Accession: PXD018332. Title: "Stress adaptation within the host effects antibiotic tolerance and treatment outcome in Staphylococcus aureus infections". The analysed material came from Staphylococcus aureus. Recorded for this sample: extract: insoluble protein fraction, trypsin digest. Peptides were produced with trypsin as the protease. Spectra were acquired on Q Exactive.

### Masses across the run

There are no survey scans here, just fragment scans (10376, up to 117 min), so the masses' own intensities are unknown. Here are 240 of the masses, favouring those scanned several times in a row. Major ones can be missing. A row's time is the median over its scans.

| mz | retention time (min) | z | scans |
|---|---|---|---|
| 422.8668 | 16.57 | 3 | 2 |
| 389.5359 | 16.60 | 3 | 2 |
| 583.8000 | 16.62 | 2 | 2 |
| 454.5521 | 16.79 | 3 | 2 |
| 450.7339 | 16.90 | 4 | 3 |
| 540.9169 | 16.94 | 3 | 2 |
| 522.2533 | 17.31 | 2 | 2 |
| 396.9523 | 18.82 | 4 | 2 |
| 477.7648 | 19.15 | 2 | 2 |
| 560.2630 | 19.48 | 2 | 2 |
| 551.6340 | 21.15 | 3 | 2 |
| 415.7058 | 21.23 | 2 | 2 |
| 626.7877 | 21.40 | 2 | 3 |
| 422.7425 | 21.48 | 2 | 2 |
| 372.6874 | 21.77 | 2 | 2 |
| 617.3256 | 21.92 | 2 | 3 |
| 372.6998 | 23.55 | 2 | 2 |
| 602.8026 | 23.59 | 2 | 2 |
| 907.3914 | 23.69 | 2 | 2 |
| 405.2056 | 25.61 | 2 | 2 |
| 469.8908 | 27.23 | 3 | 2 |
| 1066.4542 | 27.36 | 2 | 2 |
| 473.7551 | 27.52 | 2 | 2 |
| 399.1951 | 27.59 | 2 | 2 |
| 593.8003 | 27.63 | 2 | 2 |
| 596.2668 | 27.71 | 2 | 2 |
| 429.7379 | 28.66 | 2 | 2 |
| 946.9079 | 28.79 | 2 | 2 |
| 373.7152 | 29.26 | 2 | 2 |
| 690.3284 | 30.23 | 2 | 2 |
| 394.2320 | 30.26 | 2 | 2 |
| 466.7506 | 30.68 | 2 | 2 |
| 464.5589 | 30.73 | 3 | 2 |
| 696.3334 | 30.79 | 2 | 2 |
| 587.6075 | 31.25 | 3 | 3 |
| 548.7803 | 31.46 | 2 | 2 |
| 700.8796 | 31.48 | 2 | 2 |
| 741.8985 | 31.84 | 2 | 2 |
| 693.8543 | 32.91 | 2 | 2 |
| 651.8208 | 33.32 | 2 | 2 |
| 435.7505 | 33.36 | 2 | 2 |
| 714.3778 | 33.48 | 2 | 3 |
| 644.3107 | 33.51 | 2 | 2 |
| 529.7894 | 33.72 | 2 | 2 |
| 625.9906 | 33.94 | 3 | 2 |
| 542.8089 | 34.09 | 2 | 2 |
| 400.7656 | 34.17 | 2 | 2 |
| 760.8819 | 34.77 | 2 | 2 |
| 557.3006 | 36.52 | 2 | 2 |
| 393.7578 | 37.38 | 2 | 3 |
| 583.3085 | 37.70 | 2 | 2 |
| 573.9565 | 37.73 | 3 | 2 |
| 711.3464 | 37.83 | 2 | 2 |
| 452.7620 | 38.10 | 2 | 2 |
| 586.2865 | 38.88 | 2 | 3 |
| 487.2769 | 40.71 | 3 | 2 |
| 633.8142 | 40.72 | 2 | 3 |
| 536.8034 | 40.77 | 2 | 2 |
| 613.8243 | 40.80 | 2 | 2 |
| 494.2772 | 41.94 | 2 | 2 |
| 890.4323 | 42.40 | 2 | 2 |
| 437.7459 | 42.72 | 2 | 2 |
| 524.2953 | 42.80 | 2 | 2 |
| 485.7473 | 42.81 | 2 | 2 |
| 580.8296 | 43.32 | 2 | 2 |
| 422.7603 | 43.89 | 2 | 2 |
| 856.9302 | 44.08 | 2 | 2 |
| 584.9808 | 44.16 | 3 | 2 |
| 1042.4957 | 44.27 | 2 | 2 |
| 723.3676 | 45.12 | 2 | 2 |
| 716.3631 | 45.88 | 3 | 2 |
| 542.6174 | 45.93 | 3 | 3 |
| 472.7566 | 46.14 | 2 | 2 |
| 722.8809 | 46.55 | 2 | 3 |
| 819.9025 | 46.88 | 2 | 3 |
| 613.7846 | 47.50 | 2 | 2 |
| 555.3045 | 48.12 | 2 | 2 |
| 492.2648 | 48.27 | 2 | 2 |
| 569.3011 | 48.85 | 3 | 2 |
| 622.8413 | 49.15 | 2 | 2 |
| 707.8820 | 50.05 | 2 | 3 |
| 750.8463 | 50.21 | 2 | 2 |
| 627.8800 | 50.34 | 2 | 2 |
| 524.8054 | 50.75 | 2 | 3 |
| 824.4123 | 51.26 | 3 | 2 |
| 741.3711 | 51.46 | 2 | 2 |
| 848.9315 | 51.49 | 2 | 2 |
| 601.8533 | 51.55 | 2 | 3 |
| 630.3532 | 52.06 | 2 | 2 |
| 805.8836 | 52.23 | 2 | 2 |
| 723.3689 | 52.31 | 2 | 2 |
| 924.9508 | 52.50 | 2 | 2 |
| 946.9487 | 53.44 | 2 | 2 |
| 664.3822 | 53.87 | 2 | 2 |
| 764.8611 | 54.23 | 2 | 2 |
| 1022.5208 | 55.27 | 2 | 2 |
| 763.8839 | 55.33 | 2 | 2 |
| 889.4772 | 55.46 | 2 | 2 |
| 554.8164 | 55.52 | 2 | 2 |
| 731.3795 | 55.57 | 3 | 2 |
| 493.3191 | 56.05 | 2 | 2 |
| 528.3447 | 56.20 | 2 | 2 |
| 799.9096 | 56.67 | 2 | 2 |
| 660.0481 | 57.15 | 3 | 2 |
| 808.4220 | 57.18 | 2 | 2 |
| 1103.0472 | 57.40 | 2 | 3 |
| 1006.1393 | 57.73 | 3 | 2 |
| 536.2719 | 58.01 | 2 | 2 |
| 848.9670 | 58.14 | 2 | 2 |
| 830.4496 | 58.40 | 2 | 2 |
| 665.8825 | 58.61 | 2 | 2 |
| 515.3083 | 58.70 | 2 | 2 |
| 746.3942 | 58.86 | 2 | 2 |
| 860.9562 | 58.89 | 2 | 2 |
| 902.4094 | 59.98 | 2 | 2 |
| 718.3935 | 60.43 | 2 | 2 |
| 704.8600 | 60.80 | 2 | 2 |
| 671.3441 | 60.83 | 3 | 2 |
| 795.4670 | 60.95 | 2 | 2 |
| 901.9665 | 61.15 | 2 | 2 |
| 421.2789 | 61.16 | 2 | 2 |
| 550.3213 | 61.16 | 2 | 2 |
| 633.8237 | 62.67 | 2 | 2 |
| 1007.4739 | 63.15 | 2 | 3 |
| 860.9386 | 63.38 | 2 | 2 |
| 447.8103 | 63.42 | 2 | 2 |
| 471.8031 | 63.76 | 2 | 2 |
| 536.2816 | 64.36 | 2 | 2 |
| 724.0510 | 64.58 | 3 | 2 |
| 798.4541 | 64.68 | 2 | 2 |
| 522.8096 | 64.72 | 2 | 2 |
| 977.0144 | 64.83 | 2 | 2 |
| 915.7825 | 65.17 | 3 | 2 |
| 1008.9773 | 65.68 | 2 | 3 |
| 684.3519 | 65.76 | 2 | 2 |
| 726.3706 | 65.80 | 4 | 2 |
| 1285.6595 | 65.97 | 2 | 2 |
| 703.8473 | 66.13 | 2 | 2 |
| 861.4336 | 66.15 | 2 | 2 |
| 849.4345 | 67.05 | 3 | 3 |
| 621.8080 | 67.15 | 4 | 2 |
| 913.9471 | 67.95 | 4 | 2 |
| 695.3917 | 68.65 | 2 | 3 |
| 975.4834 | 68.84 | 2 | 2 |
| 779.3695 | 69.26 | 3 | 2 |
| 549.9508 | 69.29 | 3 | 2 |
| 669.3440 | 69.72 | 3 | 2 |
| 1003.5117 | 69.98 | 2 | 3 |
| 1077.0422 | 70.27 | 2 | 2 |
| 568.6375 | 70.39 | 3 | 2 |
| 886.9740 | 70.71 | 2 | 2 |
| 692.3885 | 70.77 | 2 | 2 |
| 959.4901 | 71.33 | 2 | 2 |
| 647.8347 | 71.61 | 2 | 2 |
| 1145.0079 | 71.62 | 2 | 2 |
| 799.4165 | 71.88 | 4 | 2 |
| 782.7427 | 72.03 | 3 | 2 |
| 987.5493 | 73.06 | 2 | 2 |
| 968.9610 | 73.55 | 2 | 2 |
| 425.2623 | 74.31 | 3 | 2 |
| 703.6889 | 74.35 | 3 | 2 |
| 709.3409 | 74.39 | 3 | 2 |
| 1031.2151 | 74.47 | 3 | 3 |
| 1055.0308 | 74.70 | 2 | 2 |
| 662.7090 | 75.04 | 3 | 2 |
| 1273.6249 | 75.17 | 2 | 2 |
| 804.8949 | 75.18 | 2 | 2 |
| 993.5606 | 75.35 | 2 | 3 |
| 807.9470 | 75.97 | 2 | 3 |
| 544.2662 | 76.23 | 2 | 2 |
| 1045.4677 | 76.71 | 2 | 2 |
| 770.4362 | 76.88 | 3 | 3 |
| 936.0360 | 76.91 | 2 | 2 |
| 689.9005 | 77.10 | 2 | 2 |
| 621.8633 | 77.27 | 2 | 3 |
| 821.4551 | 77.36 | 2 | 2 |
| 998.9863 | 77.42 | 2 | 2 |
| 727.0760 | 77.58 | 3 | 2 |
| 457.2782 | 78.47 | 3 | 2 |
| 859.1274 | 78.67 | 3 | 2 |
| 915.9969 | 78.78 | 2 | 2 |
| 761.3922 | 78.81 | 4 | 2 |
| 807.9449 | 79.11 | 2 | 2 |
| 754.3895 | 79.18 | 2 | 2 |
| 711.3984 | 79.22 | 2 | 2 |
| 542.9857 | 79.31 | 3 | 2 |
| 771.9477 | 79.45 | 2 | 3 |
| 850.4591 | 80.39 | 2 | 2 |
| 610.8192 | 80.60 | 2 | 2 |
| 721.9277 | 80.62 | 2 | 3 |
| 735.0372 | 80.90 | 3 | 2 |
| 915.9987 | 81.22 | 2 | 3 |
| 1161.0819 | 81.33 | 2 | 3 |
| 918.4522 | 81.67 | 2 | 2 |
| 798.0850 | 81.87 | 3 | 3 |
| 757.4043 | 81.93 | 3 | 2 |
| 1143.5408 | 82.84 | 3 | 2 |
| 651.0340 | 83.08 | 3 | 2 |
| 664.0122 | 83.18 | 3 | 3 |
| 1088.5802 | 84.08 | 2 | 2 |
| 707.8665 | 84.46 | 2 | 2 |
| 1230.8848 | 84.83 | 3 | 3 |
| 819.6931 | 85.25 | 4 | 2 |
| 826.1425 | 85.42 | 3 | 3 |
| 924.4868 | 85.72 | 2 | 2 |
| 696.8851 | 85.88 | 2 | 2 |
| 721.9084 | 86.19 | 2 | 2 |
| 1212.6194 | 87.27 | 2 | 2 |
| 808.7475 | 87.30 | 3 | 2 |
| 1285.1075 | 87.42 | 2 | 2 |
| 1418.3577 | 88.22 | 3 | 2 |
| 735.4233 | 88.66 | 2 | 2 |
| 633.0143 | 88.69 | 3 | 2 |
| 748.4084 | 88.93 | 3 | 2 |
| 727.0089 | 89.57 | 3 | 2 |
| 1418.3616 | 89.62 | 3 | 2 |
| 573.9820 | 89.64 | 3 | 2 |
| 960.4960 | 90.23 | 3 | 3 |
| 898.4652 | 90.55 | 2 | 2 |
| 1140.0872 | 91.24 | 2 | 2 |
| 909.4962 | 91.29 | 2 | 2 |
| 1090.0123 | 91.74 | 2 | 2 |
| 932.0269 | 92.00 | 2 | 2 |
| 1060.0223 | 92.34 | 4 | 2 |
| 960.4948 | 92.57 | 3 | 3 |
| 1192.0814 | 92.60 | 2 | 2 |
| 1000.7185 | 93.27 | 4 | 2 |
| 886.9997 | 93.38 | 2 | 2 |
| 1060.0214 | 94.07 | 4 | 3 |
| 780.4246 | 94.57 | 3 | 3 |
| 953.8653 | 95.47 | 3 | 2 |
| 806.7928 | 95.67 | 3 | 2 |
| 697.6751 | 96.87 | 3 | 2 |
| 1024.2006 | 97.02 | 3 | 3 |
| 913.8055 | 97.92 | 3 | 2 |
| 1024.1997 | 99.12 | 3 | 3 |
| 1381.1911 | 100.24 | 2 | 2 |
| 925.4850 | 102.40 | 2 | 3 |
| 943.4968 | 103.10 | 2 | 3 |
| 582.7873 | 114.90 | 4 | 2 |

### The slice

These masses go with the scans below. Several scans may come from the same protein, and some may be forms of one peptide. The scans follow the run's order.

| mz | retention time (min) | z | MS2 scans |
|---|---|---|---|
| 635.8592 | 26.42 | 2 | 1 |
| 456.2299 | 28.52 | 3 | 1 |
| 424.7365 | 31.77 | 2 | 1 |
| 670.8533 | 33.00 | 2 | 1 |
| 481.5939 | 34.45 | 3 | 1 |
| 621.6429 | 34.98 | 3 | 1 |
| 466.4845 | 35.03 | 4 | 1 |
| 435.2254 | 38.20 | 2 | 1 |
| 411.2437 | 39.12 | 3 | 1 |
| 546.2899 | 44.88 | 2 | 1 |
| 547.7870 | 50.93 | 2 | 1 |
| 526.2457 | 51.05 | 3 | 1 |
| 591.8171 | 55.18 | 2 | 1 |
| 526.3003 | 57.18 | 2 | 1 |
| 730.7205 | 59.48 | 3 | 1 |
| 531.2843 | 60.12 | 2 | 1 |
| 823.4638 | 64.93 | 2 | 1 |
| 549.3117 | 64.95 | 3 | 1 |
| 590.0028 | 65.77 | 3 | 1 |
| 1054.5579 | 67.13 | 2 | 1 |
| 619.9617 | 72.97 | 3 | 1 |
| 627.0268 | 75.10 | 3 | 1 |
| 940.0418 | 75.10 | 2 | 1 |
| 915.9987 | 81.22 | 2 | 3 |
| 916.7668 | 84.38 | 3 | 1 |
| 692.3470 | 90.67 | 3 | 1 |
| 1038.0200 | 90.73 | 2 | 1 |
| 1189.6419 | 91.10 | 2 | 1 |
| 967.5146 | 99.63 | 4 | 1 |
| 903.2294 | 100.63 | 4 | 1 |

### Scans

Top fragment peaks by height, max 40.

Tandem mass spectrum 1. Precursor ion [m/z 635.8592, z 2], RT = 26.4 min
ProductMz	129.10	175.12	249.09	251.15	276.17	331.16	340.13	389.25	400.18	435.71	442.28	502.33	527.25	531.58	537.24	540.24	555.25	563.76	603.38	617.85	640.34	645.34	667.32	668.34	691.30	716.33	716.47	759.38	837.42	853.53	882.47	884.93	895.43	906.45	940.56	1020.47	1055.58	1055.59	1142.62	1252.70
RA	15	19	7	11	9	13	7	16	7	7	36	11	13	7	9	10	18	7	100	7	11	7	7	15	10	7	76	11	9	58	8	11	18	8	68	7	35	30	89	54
Possible peptides:
- KSDSHITILTR (99%)
Source protein: Epimerase family protein SAV0769 (SAV0769, Q99VK8)
Fragment annotation: 175.12 is y(1) | 251.15 is int. HI | 276.17 is y(2) | 331.16 is b(3) | 340.13 is int. DSH | 389.25 is y(3) | 400.18 is b(4)-H2O | 502.33 is y(4) | 527.25 is a(5) | 537.24 is b(5)-H2O | 555.25 is b(5) | 603.38 is y(5) | 640.34 is a(6) | 668.34 is b(6) | 716.47 is y(6) | 853.53 is y(7) | 882.47 is b(8) | 940.56 is y(8) | 1055.59 is y(9) | 1142.62 is y(10)

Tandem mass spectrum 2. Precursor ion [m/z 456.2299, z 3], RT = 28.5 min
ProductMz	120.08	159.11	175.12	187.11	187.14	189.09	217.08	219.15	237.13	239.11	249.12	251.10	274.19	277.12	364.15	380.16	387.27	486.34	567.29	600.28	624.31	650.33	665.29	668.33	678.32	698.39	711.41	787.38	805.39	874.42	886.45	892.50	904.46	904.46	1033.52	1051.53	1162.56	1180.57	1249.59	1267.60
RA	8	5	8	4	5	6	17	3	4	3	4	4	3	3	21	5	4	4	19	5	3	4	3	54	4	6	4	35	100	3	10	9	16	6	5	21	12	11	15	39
Possible peptides:
- VSEFVHTYTQR (99%)
Source protein: Uroporphyrinogen decarboxylase (hemE, P67419)
Fragment annotation: 120.08 is immonium F | 159.11 is a(2) | 175.12 is y(1) | 187.11 is b(2) | 189.09 is int. SE-CO | 217.08 is int. SE | 237.13 is int. VH | 239.11 is int. HT | 249.12 is int. EF-CO | 277.12 is int. EF | 364.15 is int. SEF | 567.29 is y(4) | 650.33 is y(5)-H2O | 668.33 is y(5) | 787.38 is y(6)-H2O | 805.39 is y(6) | 886.45 is y(7)-H2O | 904.46 is y(7) | 1033.52 is y(8)-H2O | 1051.53 is y(8) | 1162.56 is y(9)-H2O | 1180.57 is y(9) | 1249.59 is y(10)-H2O | 1267.60 is y(10)

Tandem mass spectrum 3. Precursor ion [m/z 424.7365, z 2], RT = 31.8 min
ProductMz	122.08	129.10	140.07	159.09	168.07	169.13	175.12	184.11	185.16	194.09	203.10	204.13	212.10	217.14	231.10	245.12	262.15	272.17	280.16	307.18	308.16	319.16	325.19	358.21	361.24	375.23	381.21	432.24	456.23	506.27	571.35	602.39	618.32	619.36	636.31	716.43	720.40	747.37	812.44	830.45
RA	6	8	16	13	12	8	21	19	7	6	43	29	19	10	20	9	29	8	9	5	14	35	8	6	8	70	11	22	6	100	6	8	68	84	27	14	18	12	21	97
Possible peptides:
- QTLMLSR (99%)
Source protein: Epimerase family protein SAV0769 (SAV0769, Q99VK8)
Fragment annotation: 175.12 is y(1) | 212.10 is b(2)-H2O | 245.12 is y(2)-NH3 | 262.15 is y(2) | 325.19 is b(3)-H2O | 358.21 is y(3)-NH3 | 375.23 is y(3) | 456.23 is b(4)-H2O | 506.27 is y(4) | 619.36 is y(5) | 720.40 is y(6)

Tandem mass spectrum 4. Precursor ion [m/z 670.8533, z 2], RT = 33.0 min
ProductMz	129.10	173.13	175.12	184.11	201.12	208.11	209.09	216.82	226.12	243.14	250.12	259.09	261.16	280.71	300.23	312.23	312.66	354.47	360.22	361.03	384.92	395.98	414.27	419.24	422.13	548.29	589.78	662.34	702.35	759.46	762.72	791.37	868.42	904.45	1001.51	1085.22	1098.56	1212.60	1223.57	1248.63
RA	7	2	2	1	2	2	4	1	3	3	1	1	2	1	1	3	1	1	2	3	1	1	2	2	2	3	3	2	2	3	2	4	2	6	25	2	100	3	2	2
Possible peptides:
- KNPPINEEMLR (99%)
Source protein: UPF0154 protein SAV1343 (SAV1343, P67290)
Fragment annotation: 175.12 is y(1) | 226.12 is b(2)-NH3 | 243.14 is b(2) | 259.09 is int. EE | 419.24 is y(3) | 548.29 is y(4) | 662.34 is precursor-NH3^2 | 791.37 is y(6) | 904.45 is y(7) | 1001.51 is y(8) | 1098.56 is y(9) | 1212.60 is y(10)

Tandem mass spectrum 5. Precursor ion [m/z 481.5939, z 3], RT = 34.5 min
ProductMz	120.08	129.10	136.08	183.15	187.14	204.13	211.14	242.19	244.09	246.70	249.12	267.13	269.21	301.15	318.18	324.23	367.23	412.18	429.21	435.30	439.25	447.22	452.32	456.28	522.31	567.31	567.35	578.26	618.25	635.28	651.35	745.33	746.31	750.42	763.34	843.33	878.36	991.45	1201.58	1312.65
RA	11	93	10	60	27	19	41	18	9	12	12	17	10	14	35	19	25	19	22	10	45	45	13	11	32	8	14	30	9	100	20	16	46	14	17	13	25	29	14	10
Possible peptides:
- LKPILDQGMENGK (99%)
Source protein: Uroporphyrinogen decarboxylase (hemE, P67419)
Fragment annotation: 129.10 is y(1)-H2O | 183.15 is int. PI-CO | 204.13 is y(2) | 211.14 is int. PI | 242.19 is b(2) | 244.09 is int. DQ | 301.15 is y(3)-NH3 | 318.18 is y(3) | 324.23 is int. PIL | 429.21 is y(4)-H2O | 435.30 is b(4)-NH3 | 439.25 is int. PILD | 447.22 is y(4) | 452.32 is b(4) | 567.31 is int. PILDQ | 578.26 is y(5) | 618.25 is y(6)-NH3 | 635.28 is y(6) | 745.33 is y(7)-H2O | 746.31 is y(7)-NH3 | 763.34 is y(7) | 878.36 is y(8) | 991.45 is y(9) | 1201.58 is y(11) | 1312.65 is y(12)-NH3

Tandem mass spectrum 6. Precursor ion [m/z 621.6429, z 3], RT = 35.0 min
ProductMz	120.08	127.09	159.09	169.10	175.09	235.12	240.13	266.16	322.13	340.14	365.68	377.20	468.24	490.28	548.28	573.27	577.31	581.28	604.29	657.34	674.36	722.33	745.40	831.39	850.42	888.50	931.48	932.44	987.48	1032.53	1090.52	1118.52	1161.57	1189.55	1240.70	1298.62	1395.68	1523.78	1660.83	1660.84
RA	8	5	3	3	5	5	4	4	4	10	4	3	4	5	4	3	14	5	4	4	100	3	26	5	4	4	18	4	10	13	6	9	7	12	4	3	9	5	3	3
Possible peptides:
- AMHKPHETWAPSLAMR (99%)
Source protein: Epimerase family protein SAV0769 (SAV0769, Q99VK8)
Fragment annotation: 159.09 is immonium W | 169.10 is int. AP | 175.09 is a(2) | 235.12 is int. PH | 266.16 is int. HK | 322.13 is b(3)-H2O | 340.14 is b(3) | 377.20 is y(3) | 468.24 is b(4) | 490.28 is y(4) | 577.31 is y(5) | 581.28 is y(10)^2 | 657.34 is y(6)-NH3 | 674.36 is y(6) | 722.33 is int. PHETWA | 745.40 is y(7) | 831.39 is b(7) | 931.48 is y(8) | 932.44 is b(8) | 1032.53 is y(9) | 1090.52 is a(9) | 1118.52 is b(9) | 1161.57 is y(10) | 1189.55 is b(10) | 1298.62 is y(11) | 1395.68 is y(12) | 1523.78 is y(13) | 1660.84 is y(14)

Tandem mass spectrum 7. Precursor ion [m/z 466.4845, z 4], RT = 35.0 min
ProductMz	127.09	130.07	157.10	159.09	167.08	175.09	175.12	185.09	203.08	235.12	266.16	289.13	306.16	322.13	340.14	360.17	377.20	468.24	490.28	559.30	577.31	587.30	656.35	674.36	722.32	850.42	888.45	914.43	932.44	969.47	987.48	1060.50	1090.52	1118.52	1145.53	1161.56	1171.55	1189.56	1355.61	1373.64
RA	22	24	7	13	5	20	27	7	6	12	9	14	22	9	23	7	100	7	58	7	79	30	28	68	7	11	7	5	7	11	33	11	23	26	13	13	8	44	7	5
Same neutral mass as scan 6, at another charge and at about the same time. The peaks in common include that scan's b(8), b(9), b(10), y(3), y(4), y(5), y(6) and y(10).
Possible peptides:
- AMHKPHETWAPSLAMR (99%)
Source protein: Epimerase family protein SAV0769 (SAV0769, Q99VK8)
Fragment annotation: 157.10 is int. PS-CO | 159.09 is immonium W | 167.08 is int. PS-H2O | 175.09 is a(2) | 175.12 is y(1) | 185.09 is int. PS | 203.08 is b(2) | 235.12 is int. PH | 266.16 is int. HK | 289.13 is y(2)-NH3 | 306.16 is y(2) | 322.13 is b(3)-H2O | 340.14 is b(3) | 360.17 is y(3)-NH3 | 377.20 is y(3) | 468.24 is b(4) | 490.28 is y(4) | 559.30 is y(5)-H2O | 577.31 is y(5) | 656.35 is y(6)-H2O | 674.36 is y(6) | 914.43 is b(8)-H2O | 932.44 is b(8) | 1090.52 is a(9) | 1118.52 is b(9) | 1161.56 is y(10) | 1171.55 is b(10)-H2O | 1189.56 is b(10) | 1373.64 is b(12)

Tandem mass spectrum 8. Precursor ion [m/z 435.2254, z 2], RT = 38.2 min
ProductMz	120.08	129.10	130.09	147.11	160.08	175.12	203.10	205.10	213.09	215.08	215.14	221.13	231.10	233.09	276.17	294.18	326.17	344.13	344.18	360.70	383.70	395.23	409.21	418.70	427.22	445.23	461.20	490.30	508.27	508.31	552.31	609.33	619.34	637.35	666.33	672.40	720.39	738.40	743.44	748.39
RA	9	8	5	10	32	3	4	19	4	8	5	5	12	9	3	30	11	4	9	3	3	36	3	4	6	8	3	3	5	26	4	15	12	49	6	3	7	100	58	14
Possible peptides:
- MTEITFK (99%)
Source protein: Thiol peroxidase (tpx, X5E3L6)
Fragment annotation: 120.08 is immonium F | 129.10 is y(1)-H2O | 130.09 is y(1)-NH3 | 147.11 is y(1) | 203.10 is int. TE-CO | 205.10 is a(2) | 213.09 is int. TE-H2O | 215.08 is b(2)-H2O | 215.14 is int. IT | 231.10 is int. TE | 233.09 is b(2) | 276.17 is y(2)-H2O | 294.18 is y(2) | 326.17 is int. TEI-H2O | 344.13 is b(3)-H2O | 344.18 is int. TEI | 360.70 is y(6)-H2O^2 | 395.23 is y(3) | 445.23 is int. TEIT | 490.30 is y(4)-H2O | 508.31 is y(4) | 619.34 is y(5)-H2O | 637.35 is y(5) | 720.39 is y(6)-H2O | 738.40 is y(6)

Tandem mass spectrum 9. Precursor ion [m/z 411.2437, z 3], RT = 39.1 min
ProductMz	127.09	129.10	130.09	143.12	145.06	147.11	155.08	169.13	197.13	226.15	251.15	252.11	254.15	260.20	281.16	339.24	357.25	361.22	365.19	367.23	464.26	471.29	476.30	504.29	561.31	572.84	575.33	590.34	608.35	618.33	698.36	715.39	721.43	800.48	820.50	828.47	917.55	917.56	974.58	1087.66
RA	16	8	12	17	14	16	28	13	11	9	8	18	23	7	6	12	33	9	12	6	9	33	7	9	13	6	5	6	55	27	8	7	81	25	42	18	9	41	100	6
Possible peptides:
- SGIGPVIHNPIK (99%)
Source protein: Uroporphyrinogen decarboxylase (hemE, P67419)
Fragment annotation: 127.09 is int. GP-CO | 129.10 is y(1)-H2O | 130.09 is y(1)-NH3 | 145.06 is b(2) | 147.11 is y(1) | 155.08 is int. GP | 169.13 is int. PV-CO | 197.13 is int. PV | 251.15 is int. IH | 252.11 is int. HN | 254.15 is int. GPV | 260.20 is y(2) | 339.24 is y(3)-H2O | 357.25 is y(3) | 361.22 is y(6)^2 | 365.19 is int. IHN | 367.23 is int. IGPV | 464.26 is int. VIHN | 471.29 is y(4) | 561.31 is int. PVIHN | 572.84 is y(11)^2 | 608.35 is y(5) | 721.43 is y(6) | 820.50 is y(7) | 917.56 is y(8) | 974.58 is y(9) | 1087.66 is y(10)

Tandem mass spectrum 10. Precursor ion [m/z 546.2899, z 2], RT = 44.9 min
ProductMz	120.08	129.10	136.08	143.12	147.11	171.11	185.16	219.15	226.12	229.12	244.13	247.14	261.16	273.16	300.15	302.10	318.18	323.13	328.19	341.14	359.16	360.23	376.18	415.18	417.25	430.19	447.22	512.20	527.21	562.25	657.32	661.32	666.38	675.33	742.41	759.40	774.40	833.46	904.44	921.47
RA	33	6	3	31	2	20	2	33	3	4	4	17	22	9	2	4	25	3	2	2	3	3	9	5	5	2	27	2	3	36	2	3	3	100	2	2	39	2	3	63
Possible peptides:
- AVFVLDADNK (99%)
Source protein: Thiol peroxidase (tpx, X5E3L6)
Fragment annotation: 120.08 is immonium F | 129.10 is y(1)-H2O | 143.12 is a(2) | 147.11 is y(1) | 171.11 is b(2) | 219.15 is int. VF-CO | 229.12 is int. LD | 244.13 is y(2)-NH3 | 247.14 is int. VF | 261.16 is y(2) | 300.15 is int. LDA | 302.10 is int. DAD | 318.18 is b(3) | 328.19 is int. VLD | 359.16 is y(3)-NH3 | 360.23 is int. FVL | 376.18 is y(3) | 415.18 is int. LDAD | 417.25 is b(4) | 430.19 is y(4)-NH3 | 447.22 is y(4) | 562.25 is y(5) | 657.32 is y(6)-H2O | 675.33 is y(6) | 774.40 is y(7) | 904.44 is y(8)-NH3 | 921.47 is y(8)

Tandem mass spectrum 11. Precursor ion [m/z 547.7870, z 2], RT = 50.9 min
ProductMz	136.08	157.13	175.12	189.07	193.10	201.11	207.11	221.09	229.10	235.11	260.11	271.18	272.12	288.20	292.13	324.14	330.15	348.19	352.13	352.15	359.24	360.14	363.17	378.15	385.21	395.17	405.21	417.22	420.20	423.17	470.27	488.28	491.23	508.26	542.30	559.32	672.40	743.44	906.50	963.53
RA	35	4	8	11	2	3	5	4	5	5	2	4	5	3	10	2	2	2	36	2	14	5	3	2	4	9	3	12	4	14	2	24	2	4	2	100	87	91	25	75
Possible peptides:
- MGYAIAEALR (99%)
Source protein: Coenzyme A biosynthesis bifunctional protein CoaBC (coaBC, A0AA40JKS6)
Fragment annotation: 136.08 is immonium Y | 175.12 is y(1) | 189.07 is b(2) | 193.10 is int. GY-CO | 207.11 is int. YA-CO | 221.09 is int. GY | 235.11 is int. YA | 271.18 is y(2)-NH3 | 272.12 is int. AEA | 288.20 is y(2) | 292.13 is int. GYA | 324.14 is a(3) | 348.19 is int. YAI | 352.13 is b(3) | 359.24 is y(3) | 385.21 is int. AIAE | 395.17 is a(4) | 405.21 is int. GYAI | 423.17 is b(4) | 470.27 is y(4)-H2O | 488.28 is y(4) | 542.30 is y(5)-NH3 | 559.32 is y(5) | 672.40 is y(6) | 743.44 is y(7) | 906.50 is y(8) | 963.53 is y(9)

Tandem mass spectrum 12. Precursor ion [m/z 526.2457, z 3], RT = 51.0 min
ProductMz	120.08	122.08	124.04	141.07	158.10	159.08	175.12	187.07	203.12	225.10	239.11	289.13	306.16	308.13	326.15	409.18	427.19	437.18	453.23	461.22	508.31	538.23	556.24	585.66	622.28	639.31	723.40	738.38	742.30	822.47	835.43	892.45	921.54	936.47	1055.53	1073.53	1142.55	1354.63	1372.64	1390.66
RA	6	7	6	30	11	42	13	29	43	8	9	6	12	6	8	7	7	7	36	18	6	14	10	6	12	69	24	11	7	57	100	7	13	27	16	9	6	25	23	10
Possible peptides:
- GEETSHTPVWFMR (99%)
Source protein: Uroporphyrinogen decarboxylase (hemE, P67419)
Fragment annotation: 120.08 is immonium F | 159.08 is a(2) | 175.12 is y(1) | 187.07 is b(2) | 225.10 is int. SH | 239.11 is int. HT | 289.13 is y(2)-NH3 | 306.16 is y(2) | 308.13 is int. TSH-H2O | 326.15 is int. TSH | 427.19 is int. TSHT | 453.23 is y(3) | 622.28 is y(4)-NH3 | 639.31 is y(4) | 738.38 is y(5) | 742.30 is b(7) | 835.43 is y(6) | 936.47 is y(7) | 1055.53 is y(8)-H2O | 1073.53 is y(8) | 1142.55 is y(9)-H2O | 1372.64 is y(11)-H2O | 1390.66 is y(11)

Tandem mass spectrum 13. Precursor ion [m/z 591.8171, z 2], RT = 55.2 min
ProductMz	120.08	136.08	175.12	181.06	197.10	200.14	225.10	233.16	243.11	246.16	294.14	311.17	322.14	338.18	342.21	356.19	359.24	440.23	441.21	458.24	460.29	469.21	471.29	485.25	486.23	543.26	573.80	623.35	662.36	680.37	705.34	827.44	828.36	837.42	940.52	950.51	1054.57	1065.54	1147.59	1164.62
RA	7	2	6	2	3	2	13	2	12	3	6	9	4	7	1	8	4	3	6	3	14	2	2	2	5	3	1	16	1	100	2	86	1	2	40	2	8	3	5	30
Possible peptides:
- QNLFGYTLAR (99%)
Source protein: Epimerase family protein SAV0769 (SAV0769, Q99VK8)
Fragment annotation: 120.08 is immonium F | 136.08 is immonium Y | 175.12 is y(1) | 225.10 is b(2)-H2O | 243.11 is b(2) | 246.16 is y(2) | 322.14 is int. GYT | 338.18 is b(3)-H2O | 342.21 is y(3)-NH3 | 356.19 is b(3) | 359.24 is y(3) | 460.29 is y(4) | 469.21 is int. FGYT | 485.25 is b(4)-H2O | 486.23 is b(4)-NH3 | 543.26 is b(5)-NH3 | 623.35 is y(5) | 662.36 is y(6)-H2O | 680.37 is y(6) | 705.34 is b(6)-H2O | 827.44 is y(7) | 940.52 is y(8) | 1054.57 is y(9)

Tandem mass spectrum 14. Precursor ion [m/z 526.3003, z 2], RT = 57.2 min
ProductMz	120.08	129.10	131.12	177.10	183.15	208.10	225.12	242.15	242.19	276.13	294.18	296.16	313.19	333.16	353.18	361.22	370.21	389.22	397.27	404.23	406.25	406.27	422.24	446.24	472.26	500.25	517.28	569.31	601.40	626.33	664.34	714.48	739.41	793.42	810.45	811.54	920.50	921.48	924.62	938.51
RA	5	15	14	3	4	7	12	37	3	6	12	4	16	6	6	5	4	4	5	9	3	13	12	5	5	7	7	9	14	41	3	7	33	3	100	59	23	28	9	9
Possible peptides:
- IQALGFQFK (99%)
Source protein: Epimerase family protein SAV0769 (SAV0769, Q99VK8)
Fragment annotation: 120.08 is immonium F | 129.10 is y(1)-H2O | 225.12 is b(2)-NH3 | 242.15 is b(2) | 276.13 is int. FQ | 294.18 is y(2) | 296.16 is b(3)-NH3 | 313.19 is b(3) | 333.16 is int. GFQ | 370.21 is y(6)^2 | 389.22 is int. ALGF | 404.23 is y(3)-H2O | 422.24 is y(3) | 446.24 is int. LGFQ | 569.31 is y(4) | 626.33 is y(5) | 739.41 is y(6) | 793.42 is y(7)-NH3 | 810.45 is y(7) | 921.48 is y(8)-NH3 | 938.51 is y(8)
Likely also present: KLPLTVLLR (2+), giving 242.19 is b(2) | 601.40 is y(5) | 714.48 is y(6) | 811.54 is y(7) | 924.62 is y(8)

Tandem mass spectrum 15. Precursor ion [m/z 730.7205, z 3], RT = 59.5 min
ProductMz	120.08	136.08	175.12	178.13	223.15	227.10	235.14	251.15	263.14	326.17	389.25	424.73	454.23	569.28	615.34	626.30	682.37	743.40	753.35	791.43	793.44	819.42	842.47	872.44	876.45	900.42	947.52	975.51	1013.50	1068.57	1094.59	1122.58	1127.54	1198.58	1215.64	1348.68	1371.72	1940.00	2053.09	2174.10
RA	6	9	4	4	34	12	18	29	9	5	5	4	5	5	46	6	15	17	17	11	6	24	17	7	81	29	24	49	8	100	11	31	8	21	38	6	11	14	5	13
Possible peptides:
- HIFNLGHGVFPEVQPETLR (98%)
Source protein: Uroporphyrinogen decarboxylase (hemE, P67419)
Fragment annotation: 120.08 is immonium F | 175.12 is y(1) | 223.15 is a(2) | 227.10 is int. PE | 251.15 is b(2) | 326.17 is int. PEV | 389.25 is y(3) | 454.23 is int. PEVQ | 615.34 is y(5) | 682.37 is b(6) | 743.40 is y(6) | 791.43 is a(7) | 819.42 is b(7) | 842.47 is y(7) | 876.45 is b(8) | 947.52 is a(9) | 975.51 is b(9) | 1068.57 is y(9) | 1094.59 is a(10) | 1122.58 is b(10) | 1215.64 is y(10) | 1348.68 is b(12) | 1371.72 is y(12) | 1940.00 is y(17) | 2053.09 is y(18)
Likely also present: YVANLFFENSTR (2+), giving 263.14 is b(2) | 753.35 is y(6) | 900.42 is y(7) | 1013.50 is y(8) | 1127.54 is y(9) | 1198.58 is y(10)

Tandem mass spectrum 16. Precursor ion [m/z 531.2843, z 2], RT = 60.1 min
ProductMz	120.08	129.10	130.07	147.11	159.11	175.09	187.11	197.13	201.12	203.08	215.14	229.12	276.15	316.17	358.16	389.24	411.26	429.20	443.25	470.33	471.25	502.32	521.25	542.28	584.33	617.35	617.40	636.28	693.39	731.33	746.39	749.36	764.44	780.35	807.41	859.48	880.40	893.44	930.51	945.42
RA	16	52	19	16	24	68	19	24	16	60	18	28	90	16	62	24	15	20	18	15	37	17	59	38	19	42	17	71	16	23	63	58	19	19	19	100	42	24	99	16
Possible peptides:
- MALEDLIKE (90%)
Source protein: Epimerase family protein SAV0769 (SAV0769, Q99VK8)
Fragment annotation: 175.09 is a(2) | 201.12 is int. DL-CO | 203.08 is b(2) | 229.12 is int. DL | 276.15 is y(2) | 316.17 is b(3) | 358.16 is int. LED | 389.24 is y(3) | 429.20 is int. ALED | 471.25 is int. LEDL | 502.32 is y(4) | 617.35 is y(5) | 746.39 is y(6) | 859.48 is y(7) | 930.51 is y(8)

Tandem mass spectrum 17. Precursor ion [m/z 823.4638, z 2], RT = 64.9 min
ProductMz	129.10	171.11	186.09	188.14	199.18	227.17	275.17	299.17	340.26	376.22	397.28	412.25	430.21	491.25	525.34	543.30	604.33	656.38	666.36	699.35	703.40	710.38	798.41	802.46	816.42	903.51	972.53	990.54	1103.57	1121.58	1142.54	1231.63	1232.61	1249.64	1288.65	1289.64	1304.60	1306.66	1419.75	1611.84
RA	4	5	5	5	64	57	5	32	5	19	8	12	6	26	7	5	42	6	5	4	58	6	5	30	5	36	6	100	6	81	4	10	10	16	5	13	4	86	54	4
Possible peptides:
- LILGQMSTVVLDTQK (99%)
Source protein: Epimerase family protein SAV0769 (SAV0769, Q99VK8)
Fragment annotation: 129.10 is y(1)-H2O | 171.11 is int. LG | 186.09 is int. GQ | 199.18 is a(2) | 227.17 is b(2) | 275.17 is y(2) | 299.17 is int. LGQ | 340.26 is b(3) | 376.22 is y(3) | 397.28 is b(4) | 412.25 is int. ILGQ | 430.21 is int. LGQM | 491.25 is y(4) | 525.34 is b(5) | 604.33 is y(5) | 656.38 is b(6) | 703.40 is y(6) | 710.38 is y(13)^2 | 802.46 is y(7) | 903.51 is y(8) | 972.53 is y(9)-H2O | 990.54 is y(9) | 1103.57 is y(10)-H2O | 1121.58 is y(10) | 1231.63 is y(11)-H2O | 1232.61 is y(11)-NH3 | 1249.64 is y(11) | 1288.65 is y(12)-H2O | 1289.64 is y(12)-NH3 | 1306.66 is y(12) | 1419.75 is y(13)

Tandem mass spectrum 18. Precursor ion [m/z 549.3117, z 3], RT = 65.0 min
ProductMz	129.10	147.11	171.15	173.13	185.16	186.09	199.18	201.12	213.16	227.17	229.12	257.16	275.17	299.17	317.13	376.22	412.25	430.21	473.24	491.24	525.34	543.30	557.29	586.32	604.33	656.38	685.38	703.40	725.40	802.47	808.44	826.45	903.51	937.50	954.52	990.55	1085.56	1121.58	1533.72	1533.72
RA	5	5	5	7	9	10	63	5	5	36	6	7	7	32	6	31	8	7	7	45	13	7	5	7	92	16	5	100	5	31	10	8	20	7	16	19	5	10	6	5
Same neutral mass as scan 17, in a different charge state and at about the same time. Shared peaks include that scan's y(3), y(4), y(5), y(6), y(7), y(8), y(9) and y(10).
Possible peptides:
- LILGQMSTVVLDTQK (99%)
Source protein: Epimerase family protein SAV0769 (SAV0769, Q99VK8)
Fragment annotation: 129.10 is y(1)-H2O | 147.11 is y(1) | 173.13 is int. TV-CO | 185.16 is int. VL-CO | 186.09 is int. GQ | 199.18 is a(2) | 201.12 is int. TV | 213.16 is int. VL | 227.17 is b(2) | 229.12 is int. LD | 257.16 is y(2)-H2O | 275.17 is y(2) | 299.17 is int. LGQ | 317.13 is int. GQM | 376.22 is y(3) | 412.25 is int. ILGQ | 430.21 is int. LGQM | 473.24 is y(4)-H2O | 491.24 is y(4) | 525.34 is b(5) | 586.32 is y(5)-H2O | 604.33 is y(5) | 656.38 is b(6) | 685.38 is y(6)-H2O | 703.40 is y(6) | 725.40 is b(7)-H2O | 802.47 is y(7) | 826.45 is b(8)-H2O | 903.51 is y(8) | 990.55 is y(9) | 1121.58 is y(10)

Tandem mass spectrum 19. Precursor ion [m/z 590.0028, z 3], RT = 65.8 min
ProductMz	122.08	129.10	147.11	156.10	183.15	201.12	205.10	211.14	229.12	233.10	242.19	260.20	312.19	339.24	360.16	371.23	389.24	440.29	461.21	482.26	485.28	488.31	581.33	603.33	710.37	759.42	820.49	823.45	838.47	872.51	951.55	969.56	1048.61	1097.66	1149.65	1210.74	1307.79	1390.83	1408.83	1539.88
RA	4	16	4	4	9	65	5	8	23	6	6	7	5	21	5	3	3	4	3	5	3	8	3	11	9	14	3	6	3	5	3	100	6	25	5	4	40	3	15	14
Possible peptides:
- DIMTPLKPIGVDVEIK (99%)
Source protein: Uroporphyrinogen decarboxylase (hemE, P67419)
Fragment annotation: 129.10 is y(1)-H2O | 147.11 is y(1) | 183.15 is int. PL-CO | 201.12 is a(2) | 205.10 is int. MT-CO | 211.14 is int. PL | 229.12 is b(2) | 233.10 is int. MT | 242.19 is y(2)-H2O | 260.20 is y(2) | 312.19 is int. TPL | 339.24 is int. PLK | 360.16 is b(3) | 371.23 is y(3)-H2O | 389.24 is y(3) | 440.29 is int. TPLK | 461.21 is b(4) | 482.26 is int. PIGVD | 485.28 is y(9)^2 | 488.31 is y(4) | 581.33 is int. PIGVDV | 603.33 is y(5) | 759.42 is y(7) | 872.51 is y(8) | 951.55 is y(9)-H2O | 969.56 is y(9) | 1097.66 is y(10) | 1210.74 is y(11) | 1307.79 is y(12) | 1390.83 is y(13)-H2O | 1408.83 is y(13) | 1539.88 is y(14)

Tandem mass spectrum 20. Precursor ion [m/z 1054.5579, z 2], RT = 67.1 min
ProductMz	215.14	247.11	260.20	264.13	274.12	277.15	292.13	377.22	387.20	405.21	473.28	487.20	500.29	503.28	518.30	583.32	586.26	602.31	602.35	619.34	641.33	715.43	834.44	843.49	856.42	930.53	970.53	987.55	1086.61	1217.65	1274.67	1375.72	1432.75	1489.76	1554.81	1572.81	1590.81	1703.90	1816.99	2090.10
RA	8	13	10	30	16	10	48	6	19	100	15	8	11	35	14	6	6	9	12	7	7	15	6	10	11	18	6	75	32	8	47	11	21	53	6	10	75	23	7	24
Possible peptides:
- QYLITGGTGMVGSQLVNEIK (99%)
Source protein: Epimerase family protein SAV0769 (SAV0769, Q99VK8)
Fragment annotation: 215.14 is int. IT | 260.20 is y(2) | 264.13 is a(2) | 274.12 is b(2)-H2O | 277.15 is int. YL | 292.13 is b(2) | 377.22 is a(3) | 387.20 is b(3)-H2O | 405.21 is b(3) | 500.29 is b(4)-H2O | 503.28 is y(4) | 518.30 is b(4) | 602.31 is b(5)-NH3 | 602.35 is y(5) | 619.34 is b(5) | 715.43 is y(6) | 834.44 is b(8) | 843.49 is y(7) | 930.53 is y(8) | 970.53 is y(9)-NH3 | 987.55 is y(9) | 1086.61 is y(10) | 1217.65 is y(11) | 1274.67 is y(12) | 1375.72 is y(13) | 1432.75 is y(14) | 1489.76 is y(15) | 1572.81 is y(16)-H2O | 1590.81 is y(16) | 1703.90 is y(17) | 1816.99 is y(18)

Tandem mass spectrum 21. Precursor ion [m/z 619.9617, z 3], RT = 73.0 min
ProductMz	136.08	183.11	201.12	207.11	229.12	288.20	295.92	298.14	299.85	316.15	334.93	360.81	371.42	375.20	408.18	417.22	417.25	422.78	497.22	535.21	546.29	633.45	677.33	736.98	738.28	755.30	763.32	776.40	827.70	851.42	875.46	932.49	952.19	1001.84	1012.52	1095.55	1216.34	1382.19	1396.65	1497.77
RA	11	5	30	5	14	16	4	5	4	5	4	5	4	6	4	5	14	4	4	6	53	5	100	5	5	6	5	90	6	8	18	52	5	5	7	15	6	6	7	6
Possible peptides:
- DLSFGENYGVVMEELR (99%)
Source protein: Thiol peroxidase (tpx, X5E3L6)
Fragment annotation: 136.08 is immonium Y | 201.12 is a(2) | 229.12 is b(2) | 288.20 is y(2) | 298.14 is b(3)-H2O | 316.15 is b(3) | 417.25 is y(3) | 546.29 is y(4) | 677.33 is y(5) | 763.32 is b(7) | 776.40 is y(6) | 875.46 is y(7) | 932.49 is y(8) | 1095.55 is y(9)

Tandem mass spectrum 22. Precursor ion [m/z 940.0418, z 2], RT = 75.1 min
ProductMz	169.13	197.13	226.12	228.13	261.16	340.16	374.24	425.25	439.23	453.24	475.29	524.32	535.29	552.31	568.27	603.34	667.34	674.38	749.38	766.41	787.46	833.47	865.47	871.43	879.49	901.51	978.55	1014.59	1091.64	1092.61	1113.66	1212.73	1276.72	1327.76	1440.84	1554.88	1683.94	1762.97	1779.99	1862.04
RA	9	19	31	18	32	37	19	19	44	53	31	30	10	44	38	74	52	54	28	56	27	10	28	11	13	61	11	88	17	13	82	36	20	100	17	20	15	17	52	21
Possible peptides:
- VPQNIDVVINLAGATLNK (90%)
Source protein: Epimerase family protein SAV0769 (SAV0769, Q99VK8)
Fragment annotation: 169.13 is a(2) | 197.13 is b(2) | 226.12 is int. PQ | 228.13 is int. NI | 261.16 is y(2) | 340.16 is int. PQN | 374.24 is y(3) | 439.23 is b(4) | 453.24 is int. PQNI | 475.29 is y(4) | 524.32 is a(5) | 535.29 is b(5)-NH3 | 552.31 is b(5) | 568.27 is int. PQNID | 603.34 is y(6) | 667.34 is b(6) | 674.38 is y(7) | 749.38 is b(7)-NH3 | 766.41 is b(7) | 787.46 is y(8) | 833.47 is y(16)-NH3^2 | 865.47 is b(8) | 901.51 is y(9) | 978.55 is b(9) | 1014.59 is y(10) | 1092.61 is b(10) | 1113.66 is y(11) | 1212.73 is y(12) | 1276.72 is b(12) | 1327.76 is y(13) | 1440.84 is y(14) | 1554.88 is y(15) | 1762.97 is y(17)-NH3 | 1779.99 is y(17)

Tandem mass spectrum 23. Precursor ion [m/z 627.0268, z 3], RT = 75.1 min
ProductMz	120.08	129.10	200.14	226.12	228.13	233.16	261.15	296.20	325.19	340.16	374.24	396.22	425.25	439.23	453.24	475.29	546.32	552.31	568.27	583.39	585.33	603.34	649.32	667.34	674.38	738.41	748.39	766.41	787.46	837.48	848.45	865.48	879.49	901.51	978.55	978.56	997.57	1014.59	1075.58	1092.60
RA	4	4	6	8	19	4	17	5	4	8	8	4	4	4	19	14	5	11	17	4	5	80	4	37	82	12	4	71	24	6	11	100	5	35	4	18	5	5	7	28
The same neutral mass as scan 22, at another charge and at about the same time. The peaks in common include scan 22's y(2), y(3), y(4), y(6), y(7), y(8), y(9) and y(10).
Possible peptides:
- VPQNIDVVINLAGATLNK (98%)
Source protein: Epimerase family protein SAV0769 (SAV0769, Q99VK8)
Fragment annotation: 129.10 is y(1)-H2O | 200.14 is int. NI-CO | 226.12 is int. PQ | 228.13 is int. NI | 261.15 is y(2) | 325.19 is b(3) | 340.16 is int. PQN | 374.24 is y(3) | 439.23 is b(4) | 453.24 is int. PQNI | 475.29 is y(4) | 546.32 is y(5) | 552.31 is b(5) | 568.27 is int. PQNID | 585.33 is y(6)-H2O | 603.34 is y(6) | 649.32 is b(6)-H2O | 667.34 is b(6) | 674.38 is y(7) | 738.41 is a(7) | 748.39 is b(7)-H2O | 766.41 is b(7) | 787.46 is y(8) | 837.48 is a(8) | 848.45 is b(8)-NH3 | 865.48 is b(8) | 901.51 is y(9) | 978.56 is b(9) | 997.57 is y(10)-NH3 | 1014.59 is y(10) | 1075.58 is b(10)-NH3 | 1092.60 is b(10)

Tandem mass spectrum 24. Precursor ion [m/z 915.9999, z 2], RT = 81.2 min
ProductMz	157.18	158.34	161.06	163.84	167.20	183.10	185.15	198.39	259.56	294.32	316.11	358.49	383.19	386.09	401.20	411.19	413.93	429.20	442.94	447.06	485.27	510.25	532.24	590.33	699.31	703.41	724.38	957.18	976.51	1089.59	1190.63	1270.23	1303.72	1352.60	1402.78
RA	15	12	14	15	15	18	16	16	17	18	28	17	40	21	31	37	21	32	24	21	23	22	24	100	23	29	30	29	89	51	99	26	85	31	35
Possible peptides:
- EEGIVLTISADLPFAQK (99%)
Source protein: Thiol peroxidase (tpx, X5E3L6)
Fragment annotation: 316.11 is b(3) | 401.20 is a(4) | 411.19 is b(4)-H2O | 429.20 is b(4) | 510.25 is b(5)-H2O | 590.33 is y(5) | 703.41 is y(6) | 724.38 is b(7)-H2O | 976.51 is y(9) | 1089.59 is y(10) | 1190.63 is y(11) | 1303.72 is y(12) | 1402.78 is y(13)

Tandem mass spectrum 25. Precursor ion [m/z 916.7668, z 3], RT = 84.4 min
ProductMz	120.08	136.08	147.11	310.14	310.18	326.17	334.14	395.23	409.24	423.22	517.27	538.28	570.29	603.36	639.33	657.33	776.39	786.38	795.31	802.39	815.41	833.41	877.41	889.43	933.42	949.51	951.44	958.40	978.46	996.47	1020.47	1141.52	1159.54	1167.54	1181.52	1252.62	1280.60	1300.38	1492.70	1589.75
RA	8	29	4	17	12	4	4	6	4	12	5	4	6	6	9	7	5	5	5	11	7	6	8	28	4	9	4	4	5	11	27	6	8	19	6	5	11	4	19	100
Possible peptides:
- ALFNASATGYYPPDLFMSYTEVYK (99%)
Source protein: a variant or close relative of Epimerase family protein SAV0769 (SAV0769, Q99VK8)
Fragment annotation: 120.08 is immonium F | 136.08 is immonium Y | 147.11 is y(1) | 310.14 is int. PPD | 310.18 is y(2) | 326.17 is int. PDL | 409.24 is y(3) | 423.22 is int. PPDL | 517.27 is b(5) | 538.28 is y(4) | 570.29 is int. PPDLF | 639.33 is y(5) | 657.33 is b(7)-H2O | 776.39 is b(8) | 786.38 is y(13)-H2O^2 | 802.39 is y(6) | 815.41 is b(9)-H2O | 833.41 is b(9) | 889.43 is y(7) | 978.46 is b(10)-H2O | 996.47 is b(10) | 1020.47 is y(8) | 1141.52 is b(11)-H2O | 1159.54 is b(11) | 1167.54 is y(9) | 1492.70 is y(12) | 1589.75 is y(13)

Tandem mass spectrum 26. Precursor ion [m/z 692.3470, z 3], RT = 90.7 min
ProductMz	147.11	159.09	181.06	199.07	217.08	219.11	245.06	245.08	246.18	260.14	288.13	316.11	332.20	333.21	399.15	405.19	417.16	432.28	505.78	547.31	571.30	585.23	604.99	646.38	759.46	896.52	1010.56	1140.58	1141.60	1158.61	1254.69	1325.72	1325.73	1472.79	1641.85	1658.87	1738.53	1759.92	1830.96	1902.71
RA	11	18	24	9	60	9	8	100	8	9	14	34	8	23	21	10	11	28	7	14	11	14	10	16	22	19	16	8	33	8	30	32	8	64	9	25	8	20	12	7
Possible peptides:
- DEATWFALMNHLVDVSVK (99%)
Source protein: Uroporphyrinogen decarboxylase (hemE, P67419)
Fragment annotation: 147.11 is y(1) | 159.09 is immonium W | 217.08 is a(2) | 219.11 is int. FA | 245.08 is b(2) | 246.18 is y(2) | 260.14 is int. TW-CO | 288.13 is int. TW | 316.11 is b(3) | 332.20 is int. FAL | 333.21 is y(3) | 399.15 is b(4)-H2O | 405.19 is int. WFA | 417.16 is b(4) | 432.28 is y(4) | 505.78 is y(9)^2 | 547.31 is y(5) | 571.30 is y(10)^2 | 585.23 is b(5)-H2O | 646.38 is y(6) | 759.46 is y(7) | 896.52 is y(8) | 1010.56 is y(9) | 1141.60 is y(10) | 1254.69 is y(11) | 1325.73 is y(12) | 1472.79 is y(13) | 1641.85 is y(14)-NH3 | 1658.87 is y(14) | 1759.92 is y(15) | 1830.96 is y(16)

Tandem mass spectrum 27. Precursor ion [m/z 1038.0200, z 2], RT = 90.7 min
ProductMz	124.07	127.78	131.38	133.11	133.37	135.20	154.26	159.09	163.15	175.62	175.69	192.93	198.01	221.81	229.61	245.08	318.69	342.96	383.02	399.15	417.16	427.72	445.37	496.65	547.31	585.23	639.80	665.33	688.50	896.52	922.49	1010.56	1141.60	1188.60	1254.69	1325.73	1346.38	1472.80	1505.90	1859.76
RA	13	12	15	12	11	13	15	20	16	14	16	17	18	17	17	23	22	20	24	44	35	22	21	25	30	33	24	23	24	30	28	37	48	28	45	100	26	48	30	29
The same neutral mass as scan 26, at another charge and at about the same time. Shared peaks include scan 26's b(4), y(5), y(8), y(9), y(10), y(11), y(12) and y(13).
Possible peptides:
- DEATWFALMNHLVDVSVK (99%)
Source protein: Uroporphyrinogen decarboxylase (hemE, P67419)
Fragment annotation: 159.09 is immonium W | 245.08 is b(2) | 399.15 is b(4)-H2O | 417.16 is b(4) | 547.31 is y(5) | 585.23 is b(5)-H2O | 896.52 is y(8) | 1010.56 is y(9) | 1141.60 is y(10) | 1254.69 is y(11) | 1325.73 is y(12) | 1472.80 is y(13)

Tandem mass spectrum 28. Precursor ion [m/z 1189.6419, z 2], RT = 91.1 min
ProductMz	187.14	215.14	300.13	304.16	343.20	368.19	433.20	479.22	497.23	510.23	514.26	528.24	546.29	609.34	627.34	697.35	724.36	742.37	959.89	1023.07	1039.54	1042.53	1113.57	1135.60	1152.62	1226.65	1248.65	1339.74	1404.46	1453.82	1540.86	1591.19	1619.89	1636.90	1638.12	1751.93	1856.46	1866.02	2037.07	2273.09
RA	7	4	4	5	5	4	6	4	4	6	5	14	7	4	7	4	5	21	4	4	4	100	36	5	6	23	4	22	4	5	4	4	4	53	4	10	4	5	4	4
Possible peptides:
- TLQGNLDPSILLAPWNVIEER (99%)
Source protein: Uroporphyrinogen decarboxylase (hemE, P67419)
Fragment annotation: 187.14 is a(2) | 215.14 is b(2) | 300.13 is int. QGN | 304.16 is y(2) | 343.20 is b(3) | 433.20 is y(3) | 497.23 is b(5)-NH3 | 514.26 is b(5) | 546.29 is y(4) | 609.34 is b(6)-H2O | 627.34 is b(6) | 724.36 is b(7)-H2O | 742.37 is b(7) | 1039.54 is b(10) | 1042.53 is y(8) | 1113.57 is y(9) | 1135.60 is b(11)-NH3 | 1152.62 is b(11) | 1226.65 is y(10) | 1339.74 is y(11) | 1619.89 is b(15) | 1636.90 is y(14) | 1751.93 is y(15)

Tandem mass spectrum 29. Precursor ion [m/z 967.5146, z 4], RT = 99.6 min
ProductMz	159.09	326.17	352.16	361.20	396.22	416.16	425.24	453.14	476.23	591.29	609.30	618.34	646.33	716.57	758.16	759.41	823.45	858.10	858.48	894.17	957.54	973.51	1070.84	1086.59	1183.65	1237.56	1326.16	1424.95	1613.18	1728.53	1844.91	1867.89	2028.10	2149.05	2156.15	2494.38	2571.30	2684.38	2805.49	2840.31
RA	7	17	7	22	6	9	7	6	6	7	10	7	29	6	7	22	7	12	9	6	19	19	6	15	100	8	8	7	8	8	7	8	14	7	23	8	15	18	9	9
Possible peptides:
- EKHDVPVILFGVGASHLINEWNDLPIDVLGLDWR (90%)
Source protein: Uroporphyrinogen decarboxylase (hemE, P67419)
Fragment annotation: 159.09 is immonium W | 326.17 is int. DLP | 352.16 is int. HDV | 361.20 is y(2) | 416.16 is int. WND | 425.24 is int. PIDV | 476.23 is y(3) | 591.29 is b(5)-H2O | 609.30 is b(5) | 618.34 is b(11)^2 | 646.33 is y(5) | 759.41 is y(6) | 858.48 is y(7) | 973.51 is y(8) | 1086.59 is y(9) | 1183.65 is y(10) | 2156.15 is b(20) | 2571.30 is b(23) | 2684.38 is b(24)

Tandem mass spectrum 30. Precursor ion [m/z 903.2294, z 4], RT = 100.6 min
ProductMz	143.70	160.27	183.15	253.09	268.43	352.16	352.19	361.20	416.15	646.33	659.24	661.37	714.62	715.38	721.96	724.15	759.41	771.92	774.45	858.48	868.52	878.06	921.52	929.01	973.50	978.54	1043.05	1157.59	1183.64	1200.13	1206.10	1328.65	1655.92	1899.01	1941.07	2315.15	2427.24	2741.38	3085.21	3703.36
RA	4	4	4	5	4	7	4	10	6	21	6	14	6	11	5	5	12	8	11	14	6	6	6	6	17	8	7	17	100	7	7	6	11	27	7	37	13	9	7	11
Against scan 29, this peptide measures about 257.14 Da lighter. Shared peaks include scan 29's y(2), y(5), y(6), y(7), y(8) and y(10). Moved by the same mass: scan 29's b(5) to 352.16 (b(3) here), b(20) to 1899.01 (b(18) here), b(24) to 2427.24 (b(22) here).
Possible peptides:
- HDVPVILFGVGASHLINEWNDLPIDVLGLDWR (99%)
Source protein: Uroporphyrinogen decarboxylase (hemE, P67419)
Fragment annotation: 253.09 is b(2) | 352.16 is b(3) | 361.20 is y(2) | 416.15 is int. WND | 646.33 is y(5) | 661.37 is b(6) | 715.38 is b(14)^2 | 759.41 is y(6) | 771.92 is b(15)^2 | 774.45 is b(7) | 858.48 is y(7) | 921.52 is b(8) | 973.50 is y(8) | 978.54 is b(9) | 1043.05 is b(19)^2 | 1157.59 is b(21)^2 | 1183.64 is y(10) | 1655.92 is b(16) | 1899.01 is b(18) | 2427.24 is b(22)

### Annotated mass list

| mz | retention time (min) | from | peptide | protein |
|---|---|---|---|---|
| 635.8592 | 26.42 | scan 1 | KSDSHITILTR | SAV0769 |
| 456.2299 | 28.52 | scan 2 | VSEFVHTYTQR | hemE |
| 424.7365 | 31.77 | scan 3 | QTLMLSR | SAV0769 |
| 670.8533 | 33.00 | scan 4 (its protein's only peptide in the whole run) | KNPPINEEMLR | SAV1343 (rests on one peptide) |
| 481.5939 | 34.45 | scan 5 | LKPILDQGMENGK | hemE |
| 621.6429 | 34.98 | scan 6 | AMHKPHETWAPSLAMR | SAV0769 |
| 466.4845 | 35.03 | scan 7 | AMHKPHETWAPSLAMR | SAV0769 |
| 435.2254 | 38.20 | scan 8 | MTEITFK | tpx |
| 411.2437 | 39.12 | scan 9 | SGIGPVIHNPIK | hemE |
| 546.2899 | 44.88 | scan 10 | AVFVLDADNK | tpx |
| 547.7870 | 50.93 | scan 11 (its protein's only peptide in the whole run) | MGYAIAEALR | coaBC (rests on one peptide) |
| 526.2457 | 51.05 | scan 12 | GEETSHTPVWFMR | hemE |
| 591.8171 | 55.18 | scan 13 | QNLFGYTLAR | SAV0769 |
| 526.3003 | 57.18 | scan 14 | IQALGFQFK | SAV0769 |
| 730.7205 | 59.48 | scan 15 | HIFNLGHGVFPEVQPETLR | hemE |
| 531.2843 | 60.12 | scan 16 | MALEDLIKE | SAV0769 |
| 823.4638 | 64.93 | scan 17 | LILGQMSTVVLDTQK | SAV0769 |
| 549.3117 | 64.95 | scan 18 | LILGQMSTVVLDTQK | SAV0769 |
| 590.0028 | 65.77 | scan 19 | DIMTPLKPIGVDVEIK | hemE |
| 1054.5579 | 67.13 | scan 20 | QYLITGGTGMVGSQLVNEIK | SAV0769 |
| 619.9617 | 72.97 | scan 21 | DLSFGENYGVVMEELR | tpx |
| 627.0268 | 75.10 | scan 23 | VPQNIDVVINLAGATLNK | SAV0769 |
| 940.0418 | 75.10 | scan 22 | VPQNIDVVINLAGATLNK | SAV0769 |
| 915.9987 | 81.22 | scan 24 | EEGIVLTISADLPFAQK | tpx |
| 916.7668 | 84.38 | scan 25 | ALFNASATGYYPPDLFMSYTEVYK | a variant or close relative of SAV0769 |
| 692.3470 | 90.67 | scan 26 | DEATWFALMNHLVDVSVK | hemE |
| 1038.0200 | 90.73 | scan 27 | DEATWFALMNHLVDVSVK | hemE |
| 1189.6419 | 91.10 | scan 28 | TLQGNLDPSILLAPWNVIEER | hemE |
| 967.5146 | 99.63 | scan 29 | EKHDVPVILFGVGASHLINEWNDLPIDVLGLDWR | hemE |
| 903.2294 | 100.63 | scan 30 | HDVPVILFGVGASHLINEWNDLPIDVLGLDWR | hemE |

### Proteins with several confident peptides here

- Scans 1, 3, 6, 7, 13, 14, 16, 17, 18, 20, 22, 23 and 25: 10 peptides of Epimerase family protein SAV0769 (SAV0769, Q99VK8) or of its close relatives.
- Scans 2, 5, 9, 12, 15, 19, 26, 27, 28, 29 and 30: 10 peptides of Uroporphyrinogen decarboxylase (hemE, P67419). These scans cover residues 15-27, 76-103, 172-189, 234-267, 281-333 and 335-345 of its 345 residues.
- Scans 8, 10, 21 and 24: 4 peptides of Thiol peroxidase (tpx, X5E3L6). These scans cover residues 1-7, 74-90, 109-124 and 129-138 of its 164 residues.